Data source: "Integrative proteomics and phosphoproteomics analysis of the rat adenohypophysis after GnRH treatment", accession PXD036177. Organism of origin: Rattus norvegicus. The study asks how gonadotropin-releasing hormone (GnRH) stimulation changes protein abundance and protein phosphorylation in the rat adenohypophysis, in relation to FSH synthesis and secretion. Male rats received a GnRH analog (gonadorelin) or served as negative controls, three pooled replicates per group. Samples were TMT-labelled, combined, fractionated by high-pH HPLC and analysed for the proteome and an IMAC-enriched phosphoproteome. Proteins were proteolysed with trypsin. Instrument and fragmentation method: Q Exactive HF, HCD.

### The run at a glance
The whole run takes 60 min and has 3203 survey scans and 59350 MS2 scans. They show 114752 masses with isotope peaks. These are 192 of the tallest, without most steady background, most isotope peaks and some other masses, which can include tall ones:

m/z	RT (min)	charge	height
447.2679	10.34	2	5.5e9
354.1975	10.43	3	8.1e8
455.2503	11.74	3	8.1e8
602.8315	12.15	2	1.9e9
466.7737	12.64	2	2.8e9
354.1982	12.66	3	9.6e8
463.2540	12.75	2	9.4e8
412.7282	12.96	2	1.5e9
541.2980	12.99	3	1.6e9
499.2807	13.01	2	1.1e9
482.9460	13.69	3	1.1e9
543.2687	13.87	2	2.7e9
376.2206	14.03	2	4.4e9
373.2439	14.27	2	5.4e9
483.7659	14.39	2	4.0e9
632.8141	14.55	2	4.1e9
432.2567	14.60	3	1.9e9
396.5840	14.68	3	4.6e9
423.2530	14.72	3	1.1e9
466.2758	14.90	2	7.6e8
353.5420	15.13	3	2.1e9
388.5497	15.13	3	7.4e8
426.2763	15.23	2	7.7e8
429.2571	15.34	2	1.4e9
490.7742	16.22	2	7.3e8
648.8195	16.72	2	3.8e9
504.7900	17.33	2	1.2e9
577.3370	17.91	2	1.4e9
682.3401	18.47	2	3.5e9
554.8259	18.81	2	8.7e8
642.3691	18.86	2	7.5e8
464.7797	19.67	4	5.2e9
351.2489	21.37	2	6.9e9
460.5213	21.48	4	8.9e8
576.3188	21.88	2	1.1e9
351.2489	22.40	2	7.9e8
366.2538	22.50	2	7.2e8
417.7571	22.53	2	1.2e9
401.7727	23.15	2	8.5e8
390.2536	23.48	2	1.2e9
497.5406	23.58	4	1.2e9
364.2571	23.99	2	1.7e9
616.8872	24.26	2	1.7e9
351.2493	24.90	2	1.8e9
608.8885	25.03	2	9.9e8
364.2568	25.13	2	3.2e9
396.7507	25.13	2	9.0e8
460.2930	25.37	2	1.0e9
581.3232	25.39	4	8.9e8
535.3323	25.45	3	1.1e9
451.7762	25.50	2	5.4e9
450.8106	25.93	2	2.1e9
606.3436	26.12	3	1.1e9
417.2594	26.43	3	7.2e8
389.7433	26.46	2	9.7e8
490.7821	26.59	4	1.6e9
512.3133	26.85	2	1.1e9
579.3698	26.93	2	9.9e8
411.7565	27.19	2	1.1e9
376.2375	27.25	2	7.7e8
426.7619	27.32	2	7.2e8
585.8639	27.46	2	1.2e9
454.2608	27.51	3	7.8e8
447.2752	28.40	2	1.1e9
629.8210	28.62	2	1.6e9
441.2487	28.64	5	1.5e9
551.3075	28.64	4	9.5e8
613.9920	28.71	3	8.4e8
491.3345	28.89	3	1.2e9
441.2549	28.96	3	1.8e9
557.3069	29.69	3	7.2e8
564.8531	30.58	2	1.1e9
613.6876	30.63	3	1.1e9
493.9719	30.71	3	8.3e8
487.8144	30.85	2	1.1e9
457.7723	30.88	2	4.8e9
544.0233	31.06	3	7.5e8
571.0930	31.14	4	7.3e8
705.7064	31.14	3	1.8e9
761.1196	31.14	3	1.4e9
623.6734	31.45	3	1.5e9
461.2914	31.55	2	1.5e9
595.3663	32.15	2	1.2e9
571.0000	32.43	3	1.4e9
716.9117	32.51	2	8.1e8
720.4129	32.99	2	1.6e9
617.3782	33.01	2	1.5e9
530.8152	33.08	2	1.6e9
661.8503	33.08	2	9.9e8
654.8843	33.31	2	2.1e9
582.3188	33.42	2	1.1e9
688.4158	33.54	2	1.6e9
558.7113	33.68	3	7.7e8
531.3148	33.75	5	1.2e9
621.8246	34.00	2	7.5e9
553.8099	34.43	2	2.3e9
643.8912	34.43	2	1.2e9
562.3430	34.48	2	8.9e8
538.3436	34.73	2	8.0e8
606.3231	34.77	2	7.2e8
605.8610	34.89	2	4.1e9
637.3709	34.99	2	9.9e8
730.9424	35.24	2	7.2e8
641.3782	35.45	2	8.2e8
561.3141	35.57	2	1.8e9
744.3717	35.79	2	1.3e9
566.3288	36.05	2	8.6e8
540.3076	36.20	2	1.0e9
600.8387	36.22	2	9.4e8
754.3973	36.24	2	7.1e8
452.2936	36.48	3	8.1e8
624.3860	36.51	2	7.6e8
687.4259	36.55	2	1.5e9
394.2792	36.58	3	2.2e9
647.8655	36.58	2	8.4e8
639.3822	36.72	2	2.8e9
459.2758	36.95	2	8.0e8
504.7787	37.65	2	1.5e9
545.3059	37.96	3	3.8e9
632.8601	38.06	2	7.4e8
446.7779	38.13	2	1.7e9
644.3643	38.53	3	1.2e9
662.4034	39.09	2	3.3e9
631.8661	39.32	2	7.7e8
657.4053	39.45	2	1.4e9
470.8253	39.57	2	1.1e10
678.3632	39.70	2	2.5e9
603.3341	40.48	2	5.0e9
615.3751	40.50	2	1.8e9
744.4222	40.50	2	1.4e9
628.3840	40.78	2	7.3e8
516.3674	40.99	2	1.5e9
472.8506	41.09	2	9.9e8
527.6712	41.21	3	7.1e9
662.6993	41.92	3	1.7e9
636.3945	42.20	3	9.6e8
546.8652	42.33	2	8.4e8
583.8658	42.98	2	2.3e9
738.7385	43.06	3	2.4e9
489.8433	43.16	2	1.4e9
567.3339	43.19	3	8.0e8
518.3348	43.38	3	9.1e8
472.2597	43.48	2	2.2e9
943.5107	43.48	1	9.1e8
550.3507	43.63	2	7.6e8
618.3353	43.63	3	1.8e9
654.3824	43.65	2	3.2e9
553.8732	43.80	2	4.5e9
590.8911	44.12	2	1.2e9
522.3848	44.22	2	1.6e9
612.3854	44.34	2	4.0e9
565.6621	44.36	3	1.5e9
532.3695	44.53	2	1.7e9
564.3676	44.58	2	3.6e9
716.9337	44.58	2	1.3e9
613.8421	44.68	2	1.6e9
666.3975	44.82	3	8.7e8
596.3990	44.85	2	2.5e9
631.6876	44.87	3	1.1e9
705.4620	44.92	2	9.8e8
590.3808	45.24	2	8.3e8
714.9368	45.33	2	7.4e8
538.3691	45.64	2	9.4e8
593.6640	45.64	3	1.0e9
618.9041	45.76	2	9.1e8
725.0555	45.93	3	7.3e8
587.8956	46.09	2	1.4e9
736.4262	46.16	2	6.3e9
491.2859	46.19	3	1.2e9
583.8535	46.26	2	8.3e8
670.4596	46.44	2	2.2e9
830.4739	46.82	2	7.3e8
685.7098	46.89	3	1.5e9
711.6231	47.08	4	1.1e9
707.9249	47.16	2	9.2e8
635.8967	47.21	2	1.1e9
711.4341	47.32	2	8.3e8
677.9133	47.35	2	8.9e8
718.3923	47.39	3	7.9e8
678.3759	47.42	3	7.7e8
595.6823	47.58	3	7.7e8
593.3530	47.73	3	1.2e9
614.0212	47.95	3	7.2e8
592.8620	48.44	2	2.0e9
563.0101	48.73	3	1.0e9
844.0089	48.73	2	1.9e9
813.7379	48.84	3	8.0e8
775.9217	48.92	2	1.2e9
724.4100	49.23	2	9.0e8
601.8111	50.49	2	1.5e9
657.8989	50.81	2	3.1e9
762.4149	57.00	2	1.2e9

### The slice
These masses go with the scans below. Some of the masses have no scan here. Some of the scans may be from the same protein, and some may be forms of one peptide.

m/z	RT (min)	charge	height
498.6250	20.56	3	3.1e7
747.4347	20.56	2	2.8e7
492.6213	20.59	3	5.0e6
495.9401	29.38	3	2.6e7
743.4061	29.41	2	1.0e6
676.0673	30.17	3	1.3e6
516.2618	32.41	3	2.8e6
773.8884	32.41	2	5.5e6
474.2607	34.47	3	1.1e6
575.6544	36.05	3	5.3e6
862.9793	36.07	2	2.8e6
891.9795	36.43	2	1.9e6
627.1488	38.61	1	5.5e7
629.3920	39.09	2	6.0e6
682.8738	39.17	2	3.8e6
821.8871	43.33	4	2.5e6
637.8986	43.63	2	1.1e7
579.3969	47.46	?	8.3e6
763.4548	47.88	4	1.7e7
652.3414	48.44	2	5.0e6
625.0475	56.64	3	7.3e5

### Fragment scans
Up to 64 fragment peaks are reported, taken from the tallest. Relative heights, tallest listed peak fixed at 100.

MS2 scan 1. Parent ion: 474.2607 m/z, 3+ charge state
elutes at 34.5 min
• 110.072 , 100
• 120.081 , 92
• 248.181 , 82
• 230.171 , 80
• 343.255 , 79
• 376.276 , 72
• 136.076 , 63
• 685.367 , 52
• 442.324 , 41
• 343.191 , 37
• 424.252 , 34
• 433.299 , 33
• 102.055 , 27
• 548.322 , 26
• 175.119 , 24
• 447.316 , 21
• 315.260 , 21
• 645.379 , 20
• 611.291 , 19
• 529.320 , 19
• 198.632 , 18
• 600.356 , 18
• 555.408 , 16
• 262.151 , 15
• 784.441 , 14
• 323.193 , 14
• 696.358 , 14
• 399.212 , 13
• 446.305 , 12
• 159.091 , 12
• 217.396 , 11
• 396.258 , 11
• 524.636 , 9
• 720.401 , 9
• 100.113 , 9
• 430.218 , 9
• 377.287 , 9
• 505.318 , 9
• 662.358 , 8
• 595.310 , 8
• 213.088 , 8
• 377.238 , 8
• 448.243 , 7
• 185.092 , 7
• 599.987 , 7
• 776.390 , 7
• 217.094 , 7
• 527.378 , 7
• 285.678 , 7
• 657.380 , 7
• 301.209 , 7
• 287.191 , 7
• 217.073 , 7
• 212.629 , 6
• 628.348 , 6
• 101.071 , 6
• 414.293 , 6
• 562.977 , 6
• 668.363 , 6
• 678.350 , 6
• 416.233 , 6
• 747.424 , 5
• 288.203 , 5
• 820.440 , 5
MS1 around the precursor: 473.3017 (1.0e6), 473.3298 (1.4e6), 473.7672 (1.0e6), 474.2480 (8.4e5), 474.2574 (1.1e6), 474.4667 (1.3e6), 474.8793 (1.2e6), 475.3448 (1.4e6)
Matched peaks: 230.171 = whole tag | 136.076 = immonium Y | 102.055 = immonium E | 175.119 = y1 | 527.378 = b3 | 301.209 = b1 | 101.071 = immonium Q | 414.293 = b2
Top candidate: (+229.16)-ALLSPEDYQR (low)

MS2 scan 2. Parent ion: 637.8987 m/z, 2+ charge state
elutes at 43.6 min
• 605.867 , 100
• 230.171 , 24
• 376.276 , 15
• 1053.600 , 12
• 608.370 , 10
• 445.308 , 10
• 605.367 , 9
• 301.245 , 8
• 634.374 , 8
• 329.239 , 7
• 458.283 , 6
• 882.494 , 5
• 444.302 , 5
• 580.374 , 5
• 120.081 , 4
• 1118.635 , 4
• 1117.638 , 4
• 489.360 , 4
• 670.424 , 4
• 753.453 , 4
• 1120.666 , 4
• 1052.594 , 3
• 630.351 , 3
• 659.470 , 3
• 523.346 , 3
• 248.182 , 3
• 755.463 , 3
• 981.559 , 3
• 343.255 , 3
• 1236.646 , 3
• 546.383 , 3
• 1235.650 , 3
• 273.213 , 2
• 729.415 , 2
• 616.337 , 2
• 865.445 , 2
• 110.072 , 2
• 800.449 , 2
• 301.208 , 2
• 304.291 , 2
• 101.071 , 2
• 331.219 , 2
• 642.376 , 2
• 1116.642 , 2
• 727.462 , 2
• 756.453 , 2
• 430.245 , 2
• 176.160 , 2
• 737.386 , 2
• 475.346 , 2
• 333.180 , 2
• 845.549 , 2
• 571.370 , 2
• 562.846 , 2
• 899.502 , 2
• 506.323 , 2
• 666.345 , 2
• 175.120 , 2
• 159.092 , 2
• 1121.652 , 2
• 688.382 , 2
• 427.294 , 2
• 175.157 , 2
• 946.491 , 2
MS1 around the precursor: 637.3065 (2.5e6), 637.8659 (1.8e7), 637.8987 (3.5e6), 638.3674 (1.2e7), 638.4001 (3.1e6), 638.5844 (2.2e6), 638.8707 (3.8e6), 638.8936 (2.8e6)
Matched peaks: 230.171 = whole tag | 376.276 = y1 | 659.470 = y4 | 546.383 = y3 | 273.213 = a1 | 729.415 = b4 | 616.337 = b3 | 800.449 = b5 | 301.208 = b1 | 430.245 = b2 | 475.346 = y2 | 845.549 = y5 | 159.092 = immonium W
Top candidate: (+229.16)-AEWLAVK(+229.16) (high)

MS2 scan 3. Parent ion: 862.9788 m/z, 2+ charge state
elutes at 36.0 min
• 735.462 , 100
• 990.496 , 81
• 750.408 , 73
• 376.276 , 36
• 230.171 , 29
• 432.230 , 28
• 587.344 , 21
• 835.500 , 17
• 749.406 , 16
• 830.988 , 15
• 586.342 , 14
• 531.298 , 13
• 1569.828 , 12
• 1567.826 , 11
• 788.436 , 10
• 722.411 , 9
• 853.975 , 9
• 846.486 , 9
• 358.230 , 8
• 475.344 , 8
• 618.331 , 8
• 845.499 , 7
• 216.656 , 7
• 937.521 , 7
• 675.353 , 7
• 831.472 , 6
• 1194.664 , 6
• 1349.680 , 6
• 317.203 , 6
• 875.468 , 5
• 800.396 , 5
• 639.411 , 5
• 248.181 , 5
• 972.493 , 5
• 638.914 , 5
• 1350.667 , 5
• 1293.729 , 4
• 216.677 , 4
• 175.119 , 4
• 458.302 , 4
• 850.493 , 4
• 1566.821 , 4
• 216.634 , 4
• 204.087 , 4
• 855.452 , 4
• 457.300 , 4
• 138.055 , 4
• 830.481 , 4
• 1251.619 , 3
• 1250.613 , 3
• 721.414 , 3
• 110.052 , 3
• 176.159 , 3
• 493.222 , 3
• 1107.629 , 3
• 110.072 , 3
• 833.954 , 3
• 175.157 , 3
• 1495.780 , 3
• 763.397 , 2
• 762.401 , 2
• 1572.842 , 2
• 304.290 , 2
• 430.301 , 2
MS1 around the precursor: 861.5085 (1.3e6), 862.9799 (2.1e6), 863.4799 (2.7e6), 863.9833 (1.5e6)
Matched peaks: 735.462 = y4 | 990.496 = b8 | 376.276 = y1 | 230.171 = whole tag | 432.230 = b2 | 531.298 = b3 | 788.436 = b6 | 853.975 = precursor-H2O++ | 475.344 = y2 | 618.331 = b4 | 937.521 = y6 | 675.353 = b5 | 1194.664 = y9 | 1349.680 = b11 | 317.203 = b1 | 875.468 = b7 | 972.493 = b8-H2O | 1293.729 = y10 | 850.493 = y5 | 1251.619 = b10 M+1 | 1250.613 = b10 | 1107.629 = y8
Top candidate: (+229.16)-SDVSGLSDPYVK(+229.16) (very high)

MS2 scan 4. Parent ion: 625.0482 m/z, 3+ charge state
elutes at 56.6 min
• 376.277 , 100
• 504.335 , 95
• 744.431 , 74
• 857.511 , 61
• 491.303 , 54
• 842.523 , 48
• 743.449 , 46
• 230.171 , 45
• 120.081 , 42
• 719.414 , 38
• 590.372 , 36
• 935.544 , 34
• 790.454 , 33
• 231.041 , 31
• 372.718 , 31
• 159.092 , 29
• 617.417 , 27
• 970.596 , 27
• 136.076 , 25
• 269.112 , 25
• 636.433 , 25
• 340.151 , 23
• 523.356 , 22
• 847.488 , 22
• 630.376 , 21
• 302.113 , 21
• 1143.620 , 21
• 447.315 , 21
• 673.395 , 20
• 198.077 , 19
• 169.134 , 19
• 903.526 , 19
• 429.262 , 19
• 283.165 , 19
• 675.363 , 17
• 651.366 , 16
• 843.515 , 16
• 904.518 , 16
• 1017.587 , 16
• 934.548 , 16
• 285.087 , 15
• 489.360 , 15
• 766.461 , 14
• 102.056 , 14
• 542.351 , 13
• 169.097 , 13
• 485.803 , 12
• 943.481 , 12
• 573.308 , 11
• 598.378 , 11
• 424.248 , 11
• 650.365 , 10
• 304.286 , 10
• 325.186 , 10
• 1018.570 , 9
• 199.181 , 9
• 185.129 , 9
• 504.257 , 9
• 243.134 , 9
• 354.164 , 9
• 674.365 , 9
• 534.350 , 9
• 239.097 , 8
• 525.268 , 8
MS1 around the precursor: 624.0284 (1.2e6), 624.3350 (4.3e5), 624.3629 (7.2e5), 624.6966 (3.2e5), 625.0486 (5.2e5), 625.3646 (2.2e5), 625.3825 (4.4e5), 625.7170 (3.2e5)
Matched peaks: 376.277 = y1 | 744.431 = b5 | 857.511 = b6 | 491.303 = y2 | 230.171 = whole tag | 719.414 = y4 | 590.372 = y3 | 790.454 = y5 | 970.596 = b7 | 673.395 = b4 | 903.526 = y6 | 102.056 = immonium E | 542.351 = b3
Top candidate: (+229.16)-LAQMAILLAEVDK(+229.16) (very high)

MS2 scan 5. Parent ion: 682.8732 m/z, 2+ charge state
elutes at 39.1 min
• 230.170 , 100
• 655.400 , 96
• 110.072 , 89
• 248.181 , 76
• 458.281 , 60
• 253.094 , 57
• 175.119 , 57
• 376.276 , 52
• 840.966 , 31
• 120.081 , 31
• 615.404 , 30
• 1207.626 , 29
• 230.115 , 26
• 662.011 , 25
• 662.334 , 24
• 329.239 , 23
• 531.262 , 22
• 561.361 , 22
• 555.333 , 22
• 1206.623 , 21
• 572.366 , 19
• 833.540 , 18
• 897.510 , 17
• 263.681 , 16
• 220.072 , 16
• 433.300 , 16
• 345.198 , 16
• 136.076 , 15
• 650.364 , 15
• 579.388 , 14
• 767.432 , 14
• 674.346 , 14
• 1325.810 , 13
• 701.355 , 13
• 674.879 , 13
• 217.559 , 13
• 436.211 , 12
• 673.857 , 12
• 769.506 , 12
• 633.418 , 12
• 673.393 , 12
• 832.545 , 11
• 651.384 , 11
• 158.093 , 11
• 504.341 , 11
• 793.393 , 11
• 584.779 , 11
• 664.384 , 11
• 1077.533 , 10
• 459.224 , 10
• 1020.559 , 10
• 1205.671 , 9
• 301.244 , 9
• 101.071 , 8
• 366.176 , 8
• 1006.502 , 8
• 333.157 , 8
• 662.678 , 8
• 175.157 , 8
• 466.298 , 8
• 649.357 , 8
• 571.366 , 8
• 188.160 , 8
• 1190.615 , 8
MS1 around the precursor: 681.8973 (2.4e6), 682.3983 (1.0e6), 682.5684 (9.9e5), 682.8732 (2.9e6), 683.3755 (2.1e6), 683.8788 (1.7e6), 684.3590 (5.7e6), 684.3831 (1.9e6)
Matched peaks: 230.170 = whole tag | 175.119 = y1 | 120.081 = immonium F | 345.198 = b1 | 674.346 = precursor-NH3++ | 701.355 = b4 | 673.857 = precursor-H2O++ | 158.093 = y1-NH3 | 664.384 = y6 | 1077.533 = b8 | 1020.559 = y9 | 1006.502 = b7 | 1190.615 = b9
Top candidate: (+229.16)-DNLEFSAALR (high)

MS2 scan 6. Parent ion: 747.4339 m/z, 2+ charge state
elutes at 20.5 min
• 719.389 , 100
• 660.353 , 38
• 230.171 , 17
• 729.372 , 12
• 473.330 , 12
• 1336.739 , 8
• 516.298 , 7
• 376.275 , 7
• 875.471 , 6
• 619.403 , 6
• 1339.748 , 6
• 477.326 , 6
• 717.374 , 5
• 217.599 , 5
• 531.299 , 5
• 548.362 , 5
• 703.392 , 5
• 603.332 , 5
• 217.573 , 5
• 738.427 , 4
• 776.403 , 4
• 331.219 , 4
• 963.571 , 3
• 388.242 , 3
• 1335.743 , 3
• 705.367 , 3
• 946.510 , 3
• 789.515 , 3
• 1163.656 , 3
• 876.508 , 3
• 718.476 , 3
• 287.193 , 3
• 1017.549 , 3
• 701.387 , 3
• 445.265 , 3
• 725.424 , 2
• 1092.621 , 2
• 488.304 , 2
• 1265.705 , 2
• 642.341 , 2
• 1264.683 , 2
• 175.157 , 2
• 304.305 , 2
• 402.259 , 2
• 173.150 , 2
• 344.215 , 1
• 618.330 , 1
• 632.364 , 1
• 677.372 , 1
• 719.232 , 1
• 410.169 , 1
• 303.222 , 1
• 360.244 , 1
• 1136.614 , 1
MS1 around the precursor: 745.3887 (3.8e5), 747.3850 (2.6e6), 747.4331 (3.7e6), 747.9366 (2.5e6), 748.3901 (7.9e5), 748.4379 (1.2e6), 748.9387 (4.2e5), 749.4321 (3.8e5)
Matched peaks: 230.171 = whole tag | 376.275 = y1 | 875.471 = b7 | 619.403 = y4 | 477.326 = y2 | 531.299 = b3 | 548.362 = y3 | 738.427 = precursor-H2O++ | 776.403 = b6 | 331.219 = b1 | 963.571 = y8 | 705.367 = b5 | 946.510 = b8 | 789.515 = y6 | 1163.656 = y10 | 718.476 = y5 | 1017.549 = b9 | 1092.621 = y9 | 402.259 = b2 | 618.330 = b4 | 677.372 = a5 | 303.222 = a1
Top candidate: (+229.16)-TAESSAVAATK(+229.16) (very high)

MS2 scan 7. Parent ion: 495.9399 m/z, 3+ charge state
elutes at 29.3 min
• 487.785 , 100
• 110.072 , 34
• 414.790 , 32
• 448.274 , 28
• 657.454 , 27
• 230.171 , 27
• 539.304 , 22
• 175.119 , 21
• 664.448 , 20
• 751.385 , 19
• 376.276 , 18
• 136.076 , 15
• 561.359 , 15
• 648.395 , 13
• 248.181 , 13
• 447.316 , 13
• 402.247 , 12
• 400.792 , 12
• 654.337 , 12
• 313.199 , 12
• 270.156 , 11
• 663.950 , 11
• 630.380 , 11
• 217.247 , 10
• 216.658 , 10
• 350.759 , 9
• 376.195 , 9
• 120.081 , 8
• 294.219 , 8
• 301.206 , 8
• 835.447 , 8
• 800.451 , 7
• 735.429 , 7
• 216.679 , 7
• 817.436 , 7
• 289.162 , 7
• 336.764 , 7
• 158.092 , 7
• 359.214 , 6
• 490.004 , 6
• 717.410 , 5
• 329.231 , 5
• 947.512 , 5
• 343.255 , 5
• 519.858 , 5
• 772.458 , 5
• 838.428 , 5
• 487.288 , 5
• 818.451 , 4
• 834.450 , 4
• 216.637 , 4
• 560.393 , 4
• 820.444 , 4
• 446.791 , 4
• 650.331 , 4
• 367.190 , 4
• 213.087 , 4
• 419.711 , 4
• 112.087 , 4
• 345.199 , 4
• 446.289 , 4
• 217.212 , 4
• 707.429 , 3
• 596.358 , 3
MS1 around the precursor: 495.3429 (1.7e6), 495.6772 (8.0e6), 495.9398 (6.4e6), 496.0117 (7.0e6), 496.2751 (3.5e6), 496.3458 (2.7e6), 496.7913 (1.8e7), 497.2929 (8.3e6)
Matched peaks: 110.072 = immonium H | 448.274 = b2 | 230.171 = whole tag | 539.304 = y4 | 175.119 = y1 | 751.385 = y6 | 561.359 = b3 | 648.395 = b4 | 402.247 = y3 | 654.337 = y5 | 270.156 = y4++ | 630.380 = b4-H2O | 376.195 = y6++ | 120.081 = immonium F | 301.206 = b1 | 735.429 = b5 | 289.162 = y2 | 158.092 = y1-NH3 | 717.410 = b5-H2O | 947.512 = b7 | 838.428 = y7 | 367.190 = y6-H2O++ | 419.711 = y7++ | 112.087 = immonium R-NH3 | 707.429 = a5
Top candidate: (+229.16)-AFLSSPDHLNR (very high)

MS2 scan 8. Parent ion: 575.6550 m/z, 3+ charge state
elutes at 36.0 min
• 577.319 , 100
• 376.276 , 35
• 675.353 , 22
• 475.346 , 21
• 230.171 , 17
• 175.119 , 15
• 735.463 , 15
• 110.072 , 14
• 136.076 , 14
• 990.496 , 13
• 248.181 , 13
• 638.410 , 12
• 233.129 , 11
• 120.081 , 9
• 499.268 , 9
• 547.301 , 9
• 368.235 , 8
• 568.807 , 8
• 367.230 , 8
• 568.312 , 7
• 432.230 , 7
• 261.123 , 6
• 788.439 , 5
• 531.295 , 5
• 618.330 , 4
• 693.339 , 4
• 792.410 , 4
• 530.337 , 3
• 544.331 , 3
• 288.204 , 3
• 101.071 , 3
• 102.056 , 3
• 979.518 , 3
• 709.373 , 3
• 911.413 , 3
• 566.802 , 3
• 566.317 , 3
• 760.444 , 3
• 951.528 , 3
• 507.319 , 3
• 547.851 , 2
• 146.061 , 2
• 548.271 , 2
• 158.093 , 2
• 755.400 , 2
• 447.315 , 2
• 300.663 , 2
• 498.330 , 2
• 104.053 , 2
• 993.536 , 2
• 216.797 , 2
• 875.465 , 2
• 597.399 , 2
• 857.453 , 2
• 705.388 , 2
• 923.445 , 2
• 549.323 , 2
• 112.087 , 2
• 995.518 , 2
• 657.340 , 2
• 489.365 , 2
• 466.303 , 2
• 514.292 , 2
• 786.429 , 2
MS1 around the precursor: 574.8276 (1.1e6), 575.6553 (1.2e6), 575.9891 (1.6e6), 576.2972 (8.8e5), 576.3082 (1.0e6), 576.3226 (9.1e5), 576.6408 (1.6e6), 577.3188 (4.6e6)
Same neutral mass as scan 3, at another charge and at about the same time. Shared peaks include that scan's b4, b5, b6, b7, b8, y1, y2 and y4.
Matched peaks: 376.276 = y1 | 675.353 = b5 | 475.346 = y2 | 230.171 = whole tag | 735.463 = y4 | 136.076 = immonium Y | 990.496 = b8 | 638.410 = y3 | 368.235 = y4++ | 432.230 = b2 | 788.439 = b6 | 531.295 = b3 | 618.330 = b4 | 760.444 = a6 | 875.465 = b7 | 857.453 = b7-H2O | 657.340 = b5-H2O
Top candidate: (+229.16)-SDVSGLSDPYVK(+229.16) (very high)

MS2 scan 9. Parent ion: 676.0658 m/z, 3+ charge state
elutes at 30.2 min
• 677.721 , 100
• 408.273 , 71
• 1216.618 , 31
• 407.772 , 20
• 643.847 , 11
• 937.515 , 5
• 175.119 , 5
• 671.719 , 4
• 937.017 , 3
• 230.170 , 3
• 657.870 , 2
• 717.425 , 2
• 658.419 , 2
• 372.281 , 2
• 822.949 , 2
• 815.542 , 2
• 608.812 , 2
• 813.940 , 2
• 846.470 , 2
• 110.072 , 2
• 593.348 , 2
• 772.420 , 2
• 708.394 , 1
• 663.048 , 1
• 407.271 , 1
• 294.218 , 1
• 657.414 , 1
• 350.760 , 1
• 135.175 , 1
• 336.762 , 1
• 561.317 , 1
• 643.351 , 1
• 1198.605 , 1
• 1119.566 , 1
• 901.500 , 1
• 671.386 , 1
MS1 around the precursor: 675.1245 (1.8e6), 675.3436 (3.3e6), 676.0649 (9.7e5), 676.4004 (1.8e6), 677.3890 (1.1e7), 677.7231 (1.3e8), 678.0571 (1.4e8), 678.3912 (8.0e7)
Matched peaks: 175.119 = y1 | 230.170 = whole tag
Top candidate: (+229.16)-PALAGAK(+229.16)AQEGRWGR (very low); else (+229.16)-K(+229.16)LQFFC(+57.02)DPRK(+229.16) (very low)

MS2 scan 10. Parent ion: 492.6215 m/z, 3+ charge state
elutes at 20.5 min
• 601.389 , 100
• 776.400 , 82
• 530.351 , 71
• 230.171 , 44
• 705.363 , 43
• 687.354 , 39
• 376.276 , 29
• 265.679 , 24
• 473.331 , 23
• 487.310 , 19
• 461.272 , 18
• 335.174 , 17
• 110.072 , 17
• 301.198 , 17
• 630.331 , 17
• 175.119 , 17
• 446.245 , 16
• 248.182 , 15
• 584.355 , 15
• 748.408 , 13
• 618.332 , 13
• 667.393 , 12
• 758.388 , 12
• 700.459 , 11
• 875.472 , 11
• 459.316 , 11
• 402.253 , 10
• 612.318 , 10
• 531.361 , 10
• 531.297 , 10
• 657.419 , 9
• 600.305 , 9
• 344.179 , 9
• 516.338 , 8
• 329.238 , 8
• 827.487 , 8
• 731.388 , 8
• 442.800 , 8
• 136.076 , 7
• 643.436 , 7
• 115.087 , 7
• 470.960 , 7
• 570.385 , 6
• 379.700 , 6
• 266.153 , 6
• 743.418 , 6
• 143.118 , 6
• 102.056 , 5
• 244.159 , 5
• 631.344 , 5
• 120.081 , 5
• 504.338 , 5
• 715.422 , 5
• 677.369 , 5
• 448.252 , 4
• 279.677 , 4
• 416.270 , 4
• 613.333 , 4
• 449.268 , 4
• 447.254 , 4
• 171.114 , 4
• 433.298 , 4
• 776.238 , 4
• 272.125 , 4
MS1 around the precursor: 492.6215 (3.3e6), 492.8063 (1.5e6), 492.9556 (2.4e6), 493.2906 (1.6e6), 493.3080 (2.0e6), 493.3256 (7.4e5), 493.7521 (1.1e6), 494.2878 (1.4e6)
Against scan 6, this peptide measures about 18.01 Da lighter. The peaks in common include scan 6's b2, b3, b4, b5, b6, b7 and y1. Shifted by that mass: that scan's y2 to 459.316, y3 to 530.351, y4 to 601.389, y5 to 700.459.
Matched peaks: 601.389 = y4 | 776.400 = b6 | 530.351 = y3 | 230.171 = whole tag | 705.363 = b5 | 687.354 = b5-H2O | 376.276 = y1 | 265.679 = y3++ | 301.198 = y4++ | 748.408 = a6 | 618.332 = b4 | 758.388 = b6-H2O | 700.459 = y5 | 875.472 = b7 | 459.316 = y2 | 402.253 = b2 | 531.297 = b3 | 143.118 = internal AV-CO | 102.056 = immonium E | 677.369 = a5 | 171.114 = internal AV
Top candidate: (+229.16)-TAESSAVAAT(-18.01)K(+229.16) (high)

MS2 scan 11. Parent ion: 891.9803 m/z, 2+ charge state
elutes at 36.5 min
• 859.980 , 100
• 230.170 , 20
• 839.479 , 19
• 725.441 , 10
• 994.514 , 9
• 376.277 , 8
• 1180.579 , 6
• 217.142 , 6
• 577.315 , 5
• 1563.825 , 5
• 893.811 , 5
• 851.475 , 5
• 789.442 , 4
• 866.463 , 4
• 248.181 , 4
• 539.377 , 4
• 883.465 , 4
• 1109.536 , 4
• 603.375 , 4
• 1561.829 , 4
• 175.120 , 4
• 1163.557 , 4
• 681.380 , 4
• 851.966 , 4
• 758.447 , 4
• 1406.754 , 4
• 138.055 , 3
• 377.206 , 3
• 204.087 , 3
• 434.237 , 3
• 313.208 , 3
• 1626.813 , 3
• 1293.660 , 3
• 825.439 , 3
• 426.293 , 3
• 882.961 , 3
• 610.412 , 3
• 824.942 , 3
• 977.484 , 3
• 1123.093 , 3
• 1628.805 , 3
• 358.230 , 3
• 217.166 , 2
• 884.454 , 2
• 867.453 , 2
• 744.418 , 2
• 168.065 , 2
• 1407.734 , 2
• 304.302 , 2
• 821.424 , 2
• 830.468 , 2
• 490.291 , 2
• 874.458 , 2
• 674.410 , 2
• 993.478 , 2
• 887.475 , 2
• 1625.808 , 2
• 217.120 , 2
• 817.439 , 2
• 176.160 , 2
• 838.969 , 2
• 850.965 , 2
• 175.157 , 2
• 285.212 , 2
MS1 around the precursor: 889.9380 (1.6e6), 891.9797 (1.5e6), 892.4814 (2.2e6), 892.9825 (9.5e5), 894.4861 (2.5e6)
Matched peaks: 859.980 = precursor-CH4SO++ | 230.170 = whole tag | 725.441 = b5-CH4SO | 994.514 = y6 | 376.277 = y1 | 1180.579 = y8 | 577.315 = y2-NH3 | 789.442 = b5 | 866.463 = y5 | 539.377 = b3-CH4SO | 883.465 = precursor-NH3++ | 1109.536 = y7 | 603.375 = b3 | 1163.557 = y8-NH3 | 681.380 = y3 | 1406.754 = y10 | 377.206 = b1 | 1293.660 = y9 | 426.293 = b2-CH4SO | 882.961 = precursor-H2O++ | 610.412 = b4-CH4SO | 977.484 = y6-NH3 | 490.291 = b2 | 674.410 = b4
Top candidate: (+229.16)-M(+15.99)LLADQGQSW(+31.99)K(+229.16) (high)

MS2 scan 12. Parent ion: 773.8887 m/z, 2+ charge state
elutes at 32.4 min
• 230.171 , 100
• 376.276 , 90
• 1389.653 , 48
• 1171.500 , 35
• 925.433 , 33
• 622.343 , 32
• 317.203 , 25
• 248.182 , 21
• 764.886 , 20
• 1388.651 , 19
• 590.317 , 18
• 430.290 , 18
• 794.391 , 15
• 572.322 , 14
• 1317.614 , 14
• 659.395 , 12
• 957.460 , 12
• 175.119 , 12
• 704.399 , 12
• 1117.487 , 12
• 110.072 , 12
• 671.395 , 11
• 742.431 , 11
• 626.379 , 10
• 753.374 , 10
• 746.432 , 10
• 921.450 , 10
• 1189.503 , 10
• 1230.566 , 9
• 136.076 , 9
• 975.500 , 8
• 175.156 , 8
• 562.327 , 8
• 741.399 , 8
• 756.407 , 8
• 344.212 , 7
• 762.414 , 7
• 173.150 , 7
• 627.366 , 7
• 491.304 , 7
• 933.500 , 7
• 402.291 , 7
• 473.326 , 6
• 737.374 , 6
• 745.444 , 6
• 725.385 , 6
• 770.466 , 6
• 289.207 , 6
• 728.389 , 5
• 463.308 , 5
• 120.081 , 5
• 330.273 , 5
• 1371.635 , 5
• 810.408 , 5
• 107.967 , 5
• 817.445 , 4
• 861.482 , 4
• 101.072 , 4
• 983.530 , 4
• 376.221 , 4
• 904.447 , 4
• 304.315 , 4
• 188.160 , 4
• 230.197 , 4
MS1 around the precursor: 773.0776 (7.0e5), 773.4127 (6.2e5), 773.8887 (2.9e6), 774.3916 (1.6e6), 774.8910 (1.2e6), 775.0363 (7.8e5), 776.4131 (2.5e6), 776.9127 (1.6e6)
Matched peaks: 230.171 = whole tag | 376.276 = y1 | 1171.500 = b8 | 925.433 = b6 | 622.343 = y3 | 317.203 = b1 | 764.886 = precursor-H2O++ | 590.317 = b3 | 430.290 = b2 | 794.391 = y5 | 957.460 = y6 | 1117.487 = y7 | 753.374 = b4 | 1230.566 = y8 | 136.076 = immonium Y | 562.327 = a3 | 491.304 = y2 | 402.291 = a2 | 737.374 = y4 | 725.385 = a4 | 289.207 = a1 | 810.408 = b5
Top candidate: (+229.16)-SLC(+57.02)YGDMDK(+229.16) (very high)

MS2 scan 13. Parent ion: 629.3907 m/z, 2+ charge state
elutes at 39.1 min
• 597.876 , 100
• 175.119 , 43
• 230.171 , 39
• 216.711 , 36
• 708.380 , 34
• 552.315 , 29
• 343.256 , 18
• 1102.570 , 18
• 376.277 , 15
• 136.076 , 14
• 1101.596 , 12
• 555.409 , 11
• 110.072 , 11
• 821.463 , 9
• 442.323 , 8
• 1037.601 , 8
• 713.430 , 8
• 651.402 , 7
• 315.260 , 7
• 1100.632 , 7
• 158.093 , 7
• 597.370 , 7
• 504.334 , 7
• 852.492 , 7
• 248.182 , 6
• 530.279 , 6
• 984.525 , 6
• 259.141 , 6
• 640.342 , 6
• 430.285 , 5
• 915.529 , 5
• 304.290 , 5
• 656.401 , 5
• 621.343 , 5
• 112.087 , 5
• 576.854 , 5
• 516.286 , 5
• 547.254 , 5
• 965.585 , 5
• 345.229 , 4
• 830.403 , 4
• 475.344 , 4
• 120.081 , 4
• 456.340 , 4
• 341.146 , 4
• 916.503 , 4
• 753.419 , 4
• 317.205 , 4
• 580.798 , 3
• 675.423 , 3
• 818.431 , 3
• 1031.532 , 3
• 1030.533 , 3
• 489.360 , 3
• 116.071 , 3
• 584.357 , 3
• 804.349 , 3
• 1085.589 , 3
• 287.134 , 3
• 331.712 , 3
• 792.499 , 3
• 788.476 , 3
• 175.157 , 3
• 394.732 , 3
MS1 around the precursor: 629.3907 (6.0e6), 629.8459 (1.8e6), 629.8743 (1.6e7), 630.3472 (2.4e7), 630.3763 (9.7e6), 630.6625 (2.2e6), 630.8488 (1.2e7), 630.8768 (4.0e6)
Matched peaks: nothing assigned
Top candidate: unassigned

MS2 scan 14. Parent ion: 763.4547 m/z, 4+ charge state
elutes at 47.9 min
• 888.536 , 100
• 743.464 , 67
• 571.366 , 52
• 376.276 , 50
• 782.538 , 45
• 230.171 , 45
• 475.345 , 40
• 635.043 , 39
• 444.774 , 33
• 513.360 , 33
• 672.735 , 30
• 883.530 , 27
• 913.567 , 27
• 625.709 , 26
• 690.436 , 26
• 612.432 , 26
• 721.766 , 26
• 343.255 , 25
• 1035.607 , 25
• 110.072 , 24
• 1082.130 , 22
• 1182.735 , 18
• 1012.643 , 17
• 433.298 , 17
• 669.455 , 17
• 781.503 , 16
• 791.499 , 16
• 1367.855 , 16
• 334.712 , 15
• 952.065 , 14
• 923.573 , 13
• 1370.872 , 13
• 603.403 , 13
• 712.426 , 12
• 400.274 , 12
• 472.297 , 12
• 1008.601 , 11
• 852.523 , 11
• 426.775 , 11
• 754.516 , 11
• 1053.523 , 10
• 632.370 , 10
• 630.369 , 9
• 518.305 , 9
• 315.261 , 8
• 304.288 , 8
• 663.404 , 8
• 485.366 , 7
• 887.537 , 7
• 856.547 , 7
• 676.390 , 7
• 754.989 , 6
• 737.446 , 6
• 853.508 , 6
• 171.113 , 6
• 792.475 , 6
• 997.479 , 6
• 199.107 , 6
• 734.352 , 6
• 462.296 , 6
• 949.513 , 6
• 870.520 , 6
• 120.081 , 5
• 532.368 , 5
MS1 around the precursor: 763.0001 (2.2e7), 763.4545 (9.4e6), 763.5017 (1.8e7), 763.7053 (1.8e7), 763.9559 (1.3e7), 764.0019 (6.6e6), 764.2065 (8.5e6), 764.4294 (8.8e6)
Matched peaks: 888.536 = y6 | 571.366 = b3 | 376.276 = y1 | 230.171 = whole tag | 475.345 = y2 | 635.043 = b13+++ | 444.774 = y6++ | 672.735 = b14+++ | 883.530 = b12++ | 690.436 = y4 | 721.766 = b15+++ | 1035.607 = y7 | 110.072 = immonium H | 1082.130 = b15++ | 781.503 = b5 | 952.065 = b13++ | 923.573 = b7 | 603.403 = y3 | 472.297 = b2 | 1008.601 = b14++ | 518.305 = y7++ | 737.446 = internal K(+229.16)EHL | 171.113 = internal PT-CO | 199.107 = internal PT | 870.520 = y6-H2O | 120.081 = immonium F
Top candidate: (+229.16)-ELVPIAAQLDK(+229.16)EHLFPTSQVK(+229.16) (very high)

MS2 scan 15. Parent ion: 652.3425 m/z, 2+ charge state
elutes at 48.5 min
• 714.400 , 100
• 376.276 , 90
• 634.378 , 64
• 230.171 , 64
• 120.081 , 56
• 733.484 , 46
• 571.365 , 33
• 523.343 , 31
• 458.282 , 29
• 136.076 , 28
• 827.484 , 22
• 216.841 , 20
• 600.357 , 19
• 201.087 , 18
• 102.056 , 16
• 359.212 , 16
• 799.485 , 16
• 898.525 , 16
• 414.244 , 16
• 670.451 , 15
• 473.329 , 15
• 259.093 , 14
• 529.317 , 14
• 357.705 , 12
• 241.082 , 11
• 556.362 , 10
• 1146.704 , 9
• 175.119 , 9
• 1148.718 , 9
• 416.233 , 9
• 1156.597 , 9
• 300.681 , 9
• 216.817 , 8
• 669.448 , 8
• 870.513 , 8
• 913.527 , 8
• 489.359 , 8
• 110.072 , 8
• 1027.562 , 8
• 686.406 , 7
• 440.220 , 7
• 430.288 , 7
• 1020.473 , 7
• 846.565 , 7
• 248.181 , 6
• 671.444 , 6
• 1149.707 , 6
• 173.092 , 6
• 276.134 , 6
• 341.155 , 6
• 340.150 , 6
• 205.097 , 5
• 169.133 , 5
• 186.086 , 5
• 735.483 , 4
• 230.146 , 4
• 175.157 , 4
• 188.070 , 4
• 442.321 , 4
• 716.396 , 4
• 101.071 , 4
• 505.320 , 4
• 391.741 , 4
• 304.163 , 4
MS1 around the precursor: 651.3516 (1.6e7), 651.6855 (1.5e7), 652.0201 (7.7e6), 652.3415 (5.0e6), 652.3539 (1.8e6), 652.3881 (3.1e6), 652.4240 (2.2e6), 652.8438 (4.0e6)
Matched peaks: nothing assigned
Top candidate: unknown

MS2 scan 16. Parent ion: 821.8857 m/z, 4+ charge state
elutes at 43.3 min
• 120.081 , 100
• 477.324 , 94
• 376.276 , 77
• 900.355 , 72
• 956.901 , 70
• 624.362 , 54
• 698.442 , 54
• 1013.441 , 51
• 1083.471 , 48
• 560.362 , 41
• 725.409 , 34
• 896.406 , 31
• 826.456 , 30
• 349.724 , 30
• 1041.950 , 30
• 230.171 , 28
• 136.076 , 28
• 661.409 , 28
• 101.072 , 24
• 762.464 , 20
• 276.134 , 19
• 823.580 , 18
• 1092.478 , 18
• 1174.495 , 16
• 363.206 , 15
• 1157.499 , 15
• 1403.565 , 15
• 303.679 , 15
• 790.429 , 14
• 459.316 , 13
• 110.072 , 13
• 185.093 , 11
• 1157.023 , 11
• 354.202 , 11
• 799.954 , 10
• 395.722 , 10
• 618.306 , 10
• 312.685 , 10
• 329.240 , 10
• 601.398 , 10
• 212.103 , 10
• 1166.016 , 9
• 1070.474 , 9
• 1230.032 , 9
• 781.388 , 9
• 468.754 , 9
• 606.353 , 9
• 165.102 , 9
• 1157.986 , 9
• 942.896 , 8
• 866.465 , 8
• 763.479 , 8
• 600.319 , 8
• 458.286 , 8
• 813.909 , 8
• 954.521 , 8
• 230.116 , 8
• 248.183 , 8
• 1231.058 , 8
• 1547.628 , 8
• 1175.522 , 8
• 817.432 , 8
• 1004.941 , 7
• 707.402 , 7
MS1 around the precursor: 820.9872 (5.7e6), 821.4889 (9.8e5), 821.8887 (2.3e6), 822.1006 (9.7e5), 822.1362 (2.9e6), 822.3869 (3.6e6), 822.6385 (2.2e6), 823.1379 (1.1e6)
Matched peaks: 120.081 = immonium F | 477.324 = y2 | 376.276 = y1 | 900.355 = b13++ | 956.901 = b14++ | 624.362 = y3 | 1013.441 = b15++ | 1083.471 = b17-H2O++ | 560.362 = y3-CH4SO | 725.409 = y4 | 896.406 = b5 | 826.456 = y5 | 1041.950 = b16++ | 230.171 = whole tag | 136.076 = immonium Y | 661.409 = y4-CH4SO | 101.072 = immonium Q | 276.134 = internal FQ | 1092.478 = b17++ | 1174.495 = b7 | 363.206 = y4++ | 1157.499 = b18-NH3++ | 1403.565 = b9 | 303.679 = y3-H2O++ | 459.316 = y2-H2O | 110.072 = immonium H | 354.202 = y4-H2O++ | 618.306 = b3 | 312.685 = y3++ | 329.240 = b1 | 212.103 = internal QT-H2O | 1166.016 = b18++ | 1230.032 = b19++ | 468.754 = y6-H2O++ | 606.353 = y3-H2O | 458.286 = b2 | 954.521 = y6 | 230.116 = internal QT | 1547.628 = b11 | 707.402 = y4-H2O
Top candidate: (+229.16)-VEC(+57.02)YDYDNDGSHDLIGTFQTTM(+15.99)TK(+229.16) (very high)

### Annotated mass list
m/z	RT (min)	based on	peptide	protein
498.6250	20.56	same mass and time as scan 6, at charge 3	(+229.16)-TAESSAVAATK(+229.16)	Ndufa7
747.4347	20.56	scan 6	(+229.16)-TAESSAVAATK(+229.16)	Ndufa7
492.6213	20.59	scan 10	(+229.16)-TAESSAVAAT(-18.01)K(+229.16)	Ndufa7
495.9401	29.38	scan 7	(+229.16)-AFLSSPDHLNR	Gstp1
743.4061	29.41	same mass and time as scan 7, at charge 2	(+229.16)-AFLSSPDHLNR	Gstp1
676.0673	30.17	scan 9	(+229.16)-PALAGAK(+229.16)AQEGRWGR (only a guess)	-
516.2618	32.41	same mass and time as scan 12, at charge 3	(+229.16)-SLC(+57.02)YGDMDK(+229.16)	Cpne3
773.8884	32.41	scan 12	(+229.16)-SLC(+57.02)YGDMDK(+229.16)	Cpne3
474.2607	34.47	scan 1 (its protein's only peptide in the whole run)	(+229.16)-ALLSPEDYQR (only a guess)	Rbck1, if the peptide is right (rests on one peptide)
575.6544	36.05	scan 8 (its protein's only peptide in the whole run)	(+229.16)-SDVSGLSDPYVK(+229.16)	Syt4 (rests on one peptide)
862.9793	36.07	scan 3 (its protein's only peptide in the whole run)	(+229.16)-SDVSGLSDPYVK(+229.16)	Syt4 (rests on one peptide)
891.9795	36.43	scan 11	(+229.16)-M(+15.99)LLADQGQSW(+31.99)K(+229.16)	Gstp1
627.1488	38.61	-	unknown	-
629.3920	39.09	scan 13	unknown	-
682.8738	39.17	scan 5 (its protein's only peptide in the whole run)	(+229.16)-DNLEFSAALR	Abcg3l2 (rests on one peptide)
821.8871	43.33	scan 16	(+229.16)-VEC(+57.02)YDYDNDGSHDLIGTFQTTM(+15.99)TK(+229.16)	Cpne3
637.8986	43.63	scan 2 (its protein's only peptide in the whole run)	(+229.16)-AEWLAVK(+229.16)	Cant1 (rests on one peptide)
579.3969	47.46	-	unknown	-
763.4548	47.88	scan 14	(+229.16)-ELVPIAAQLDK(+229.16)EHLFPTSQVK(+229.16)	Acads
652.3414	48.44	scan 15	unknown	-
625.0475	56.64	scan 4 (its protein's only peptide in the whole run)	(+229.16)-LAQMAILLAEVDK(+229.16)	Angel1 (rests on one peptide)

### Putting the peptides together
- Scans 7 and 11: 2 peptides of Glutathione S-transferase P (Gstp1, P04906). These scans cover residues 20-30 and 192-202 of its 210 residues.
- Scans 12 and 16: 2 peptides of Copine 3 (Cpne3, D3ZLA3). These scans cover residues 295-303 and 307-330 of its 628 residues.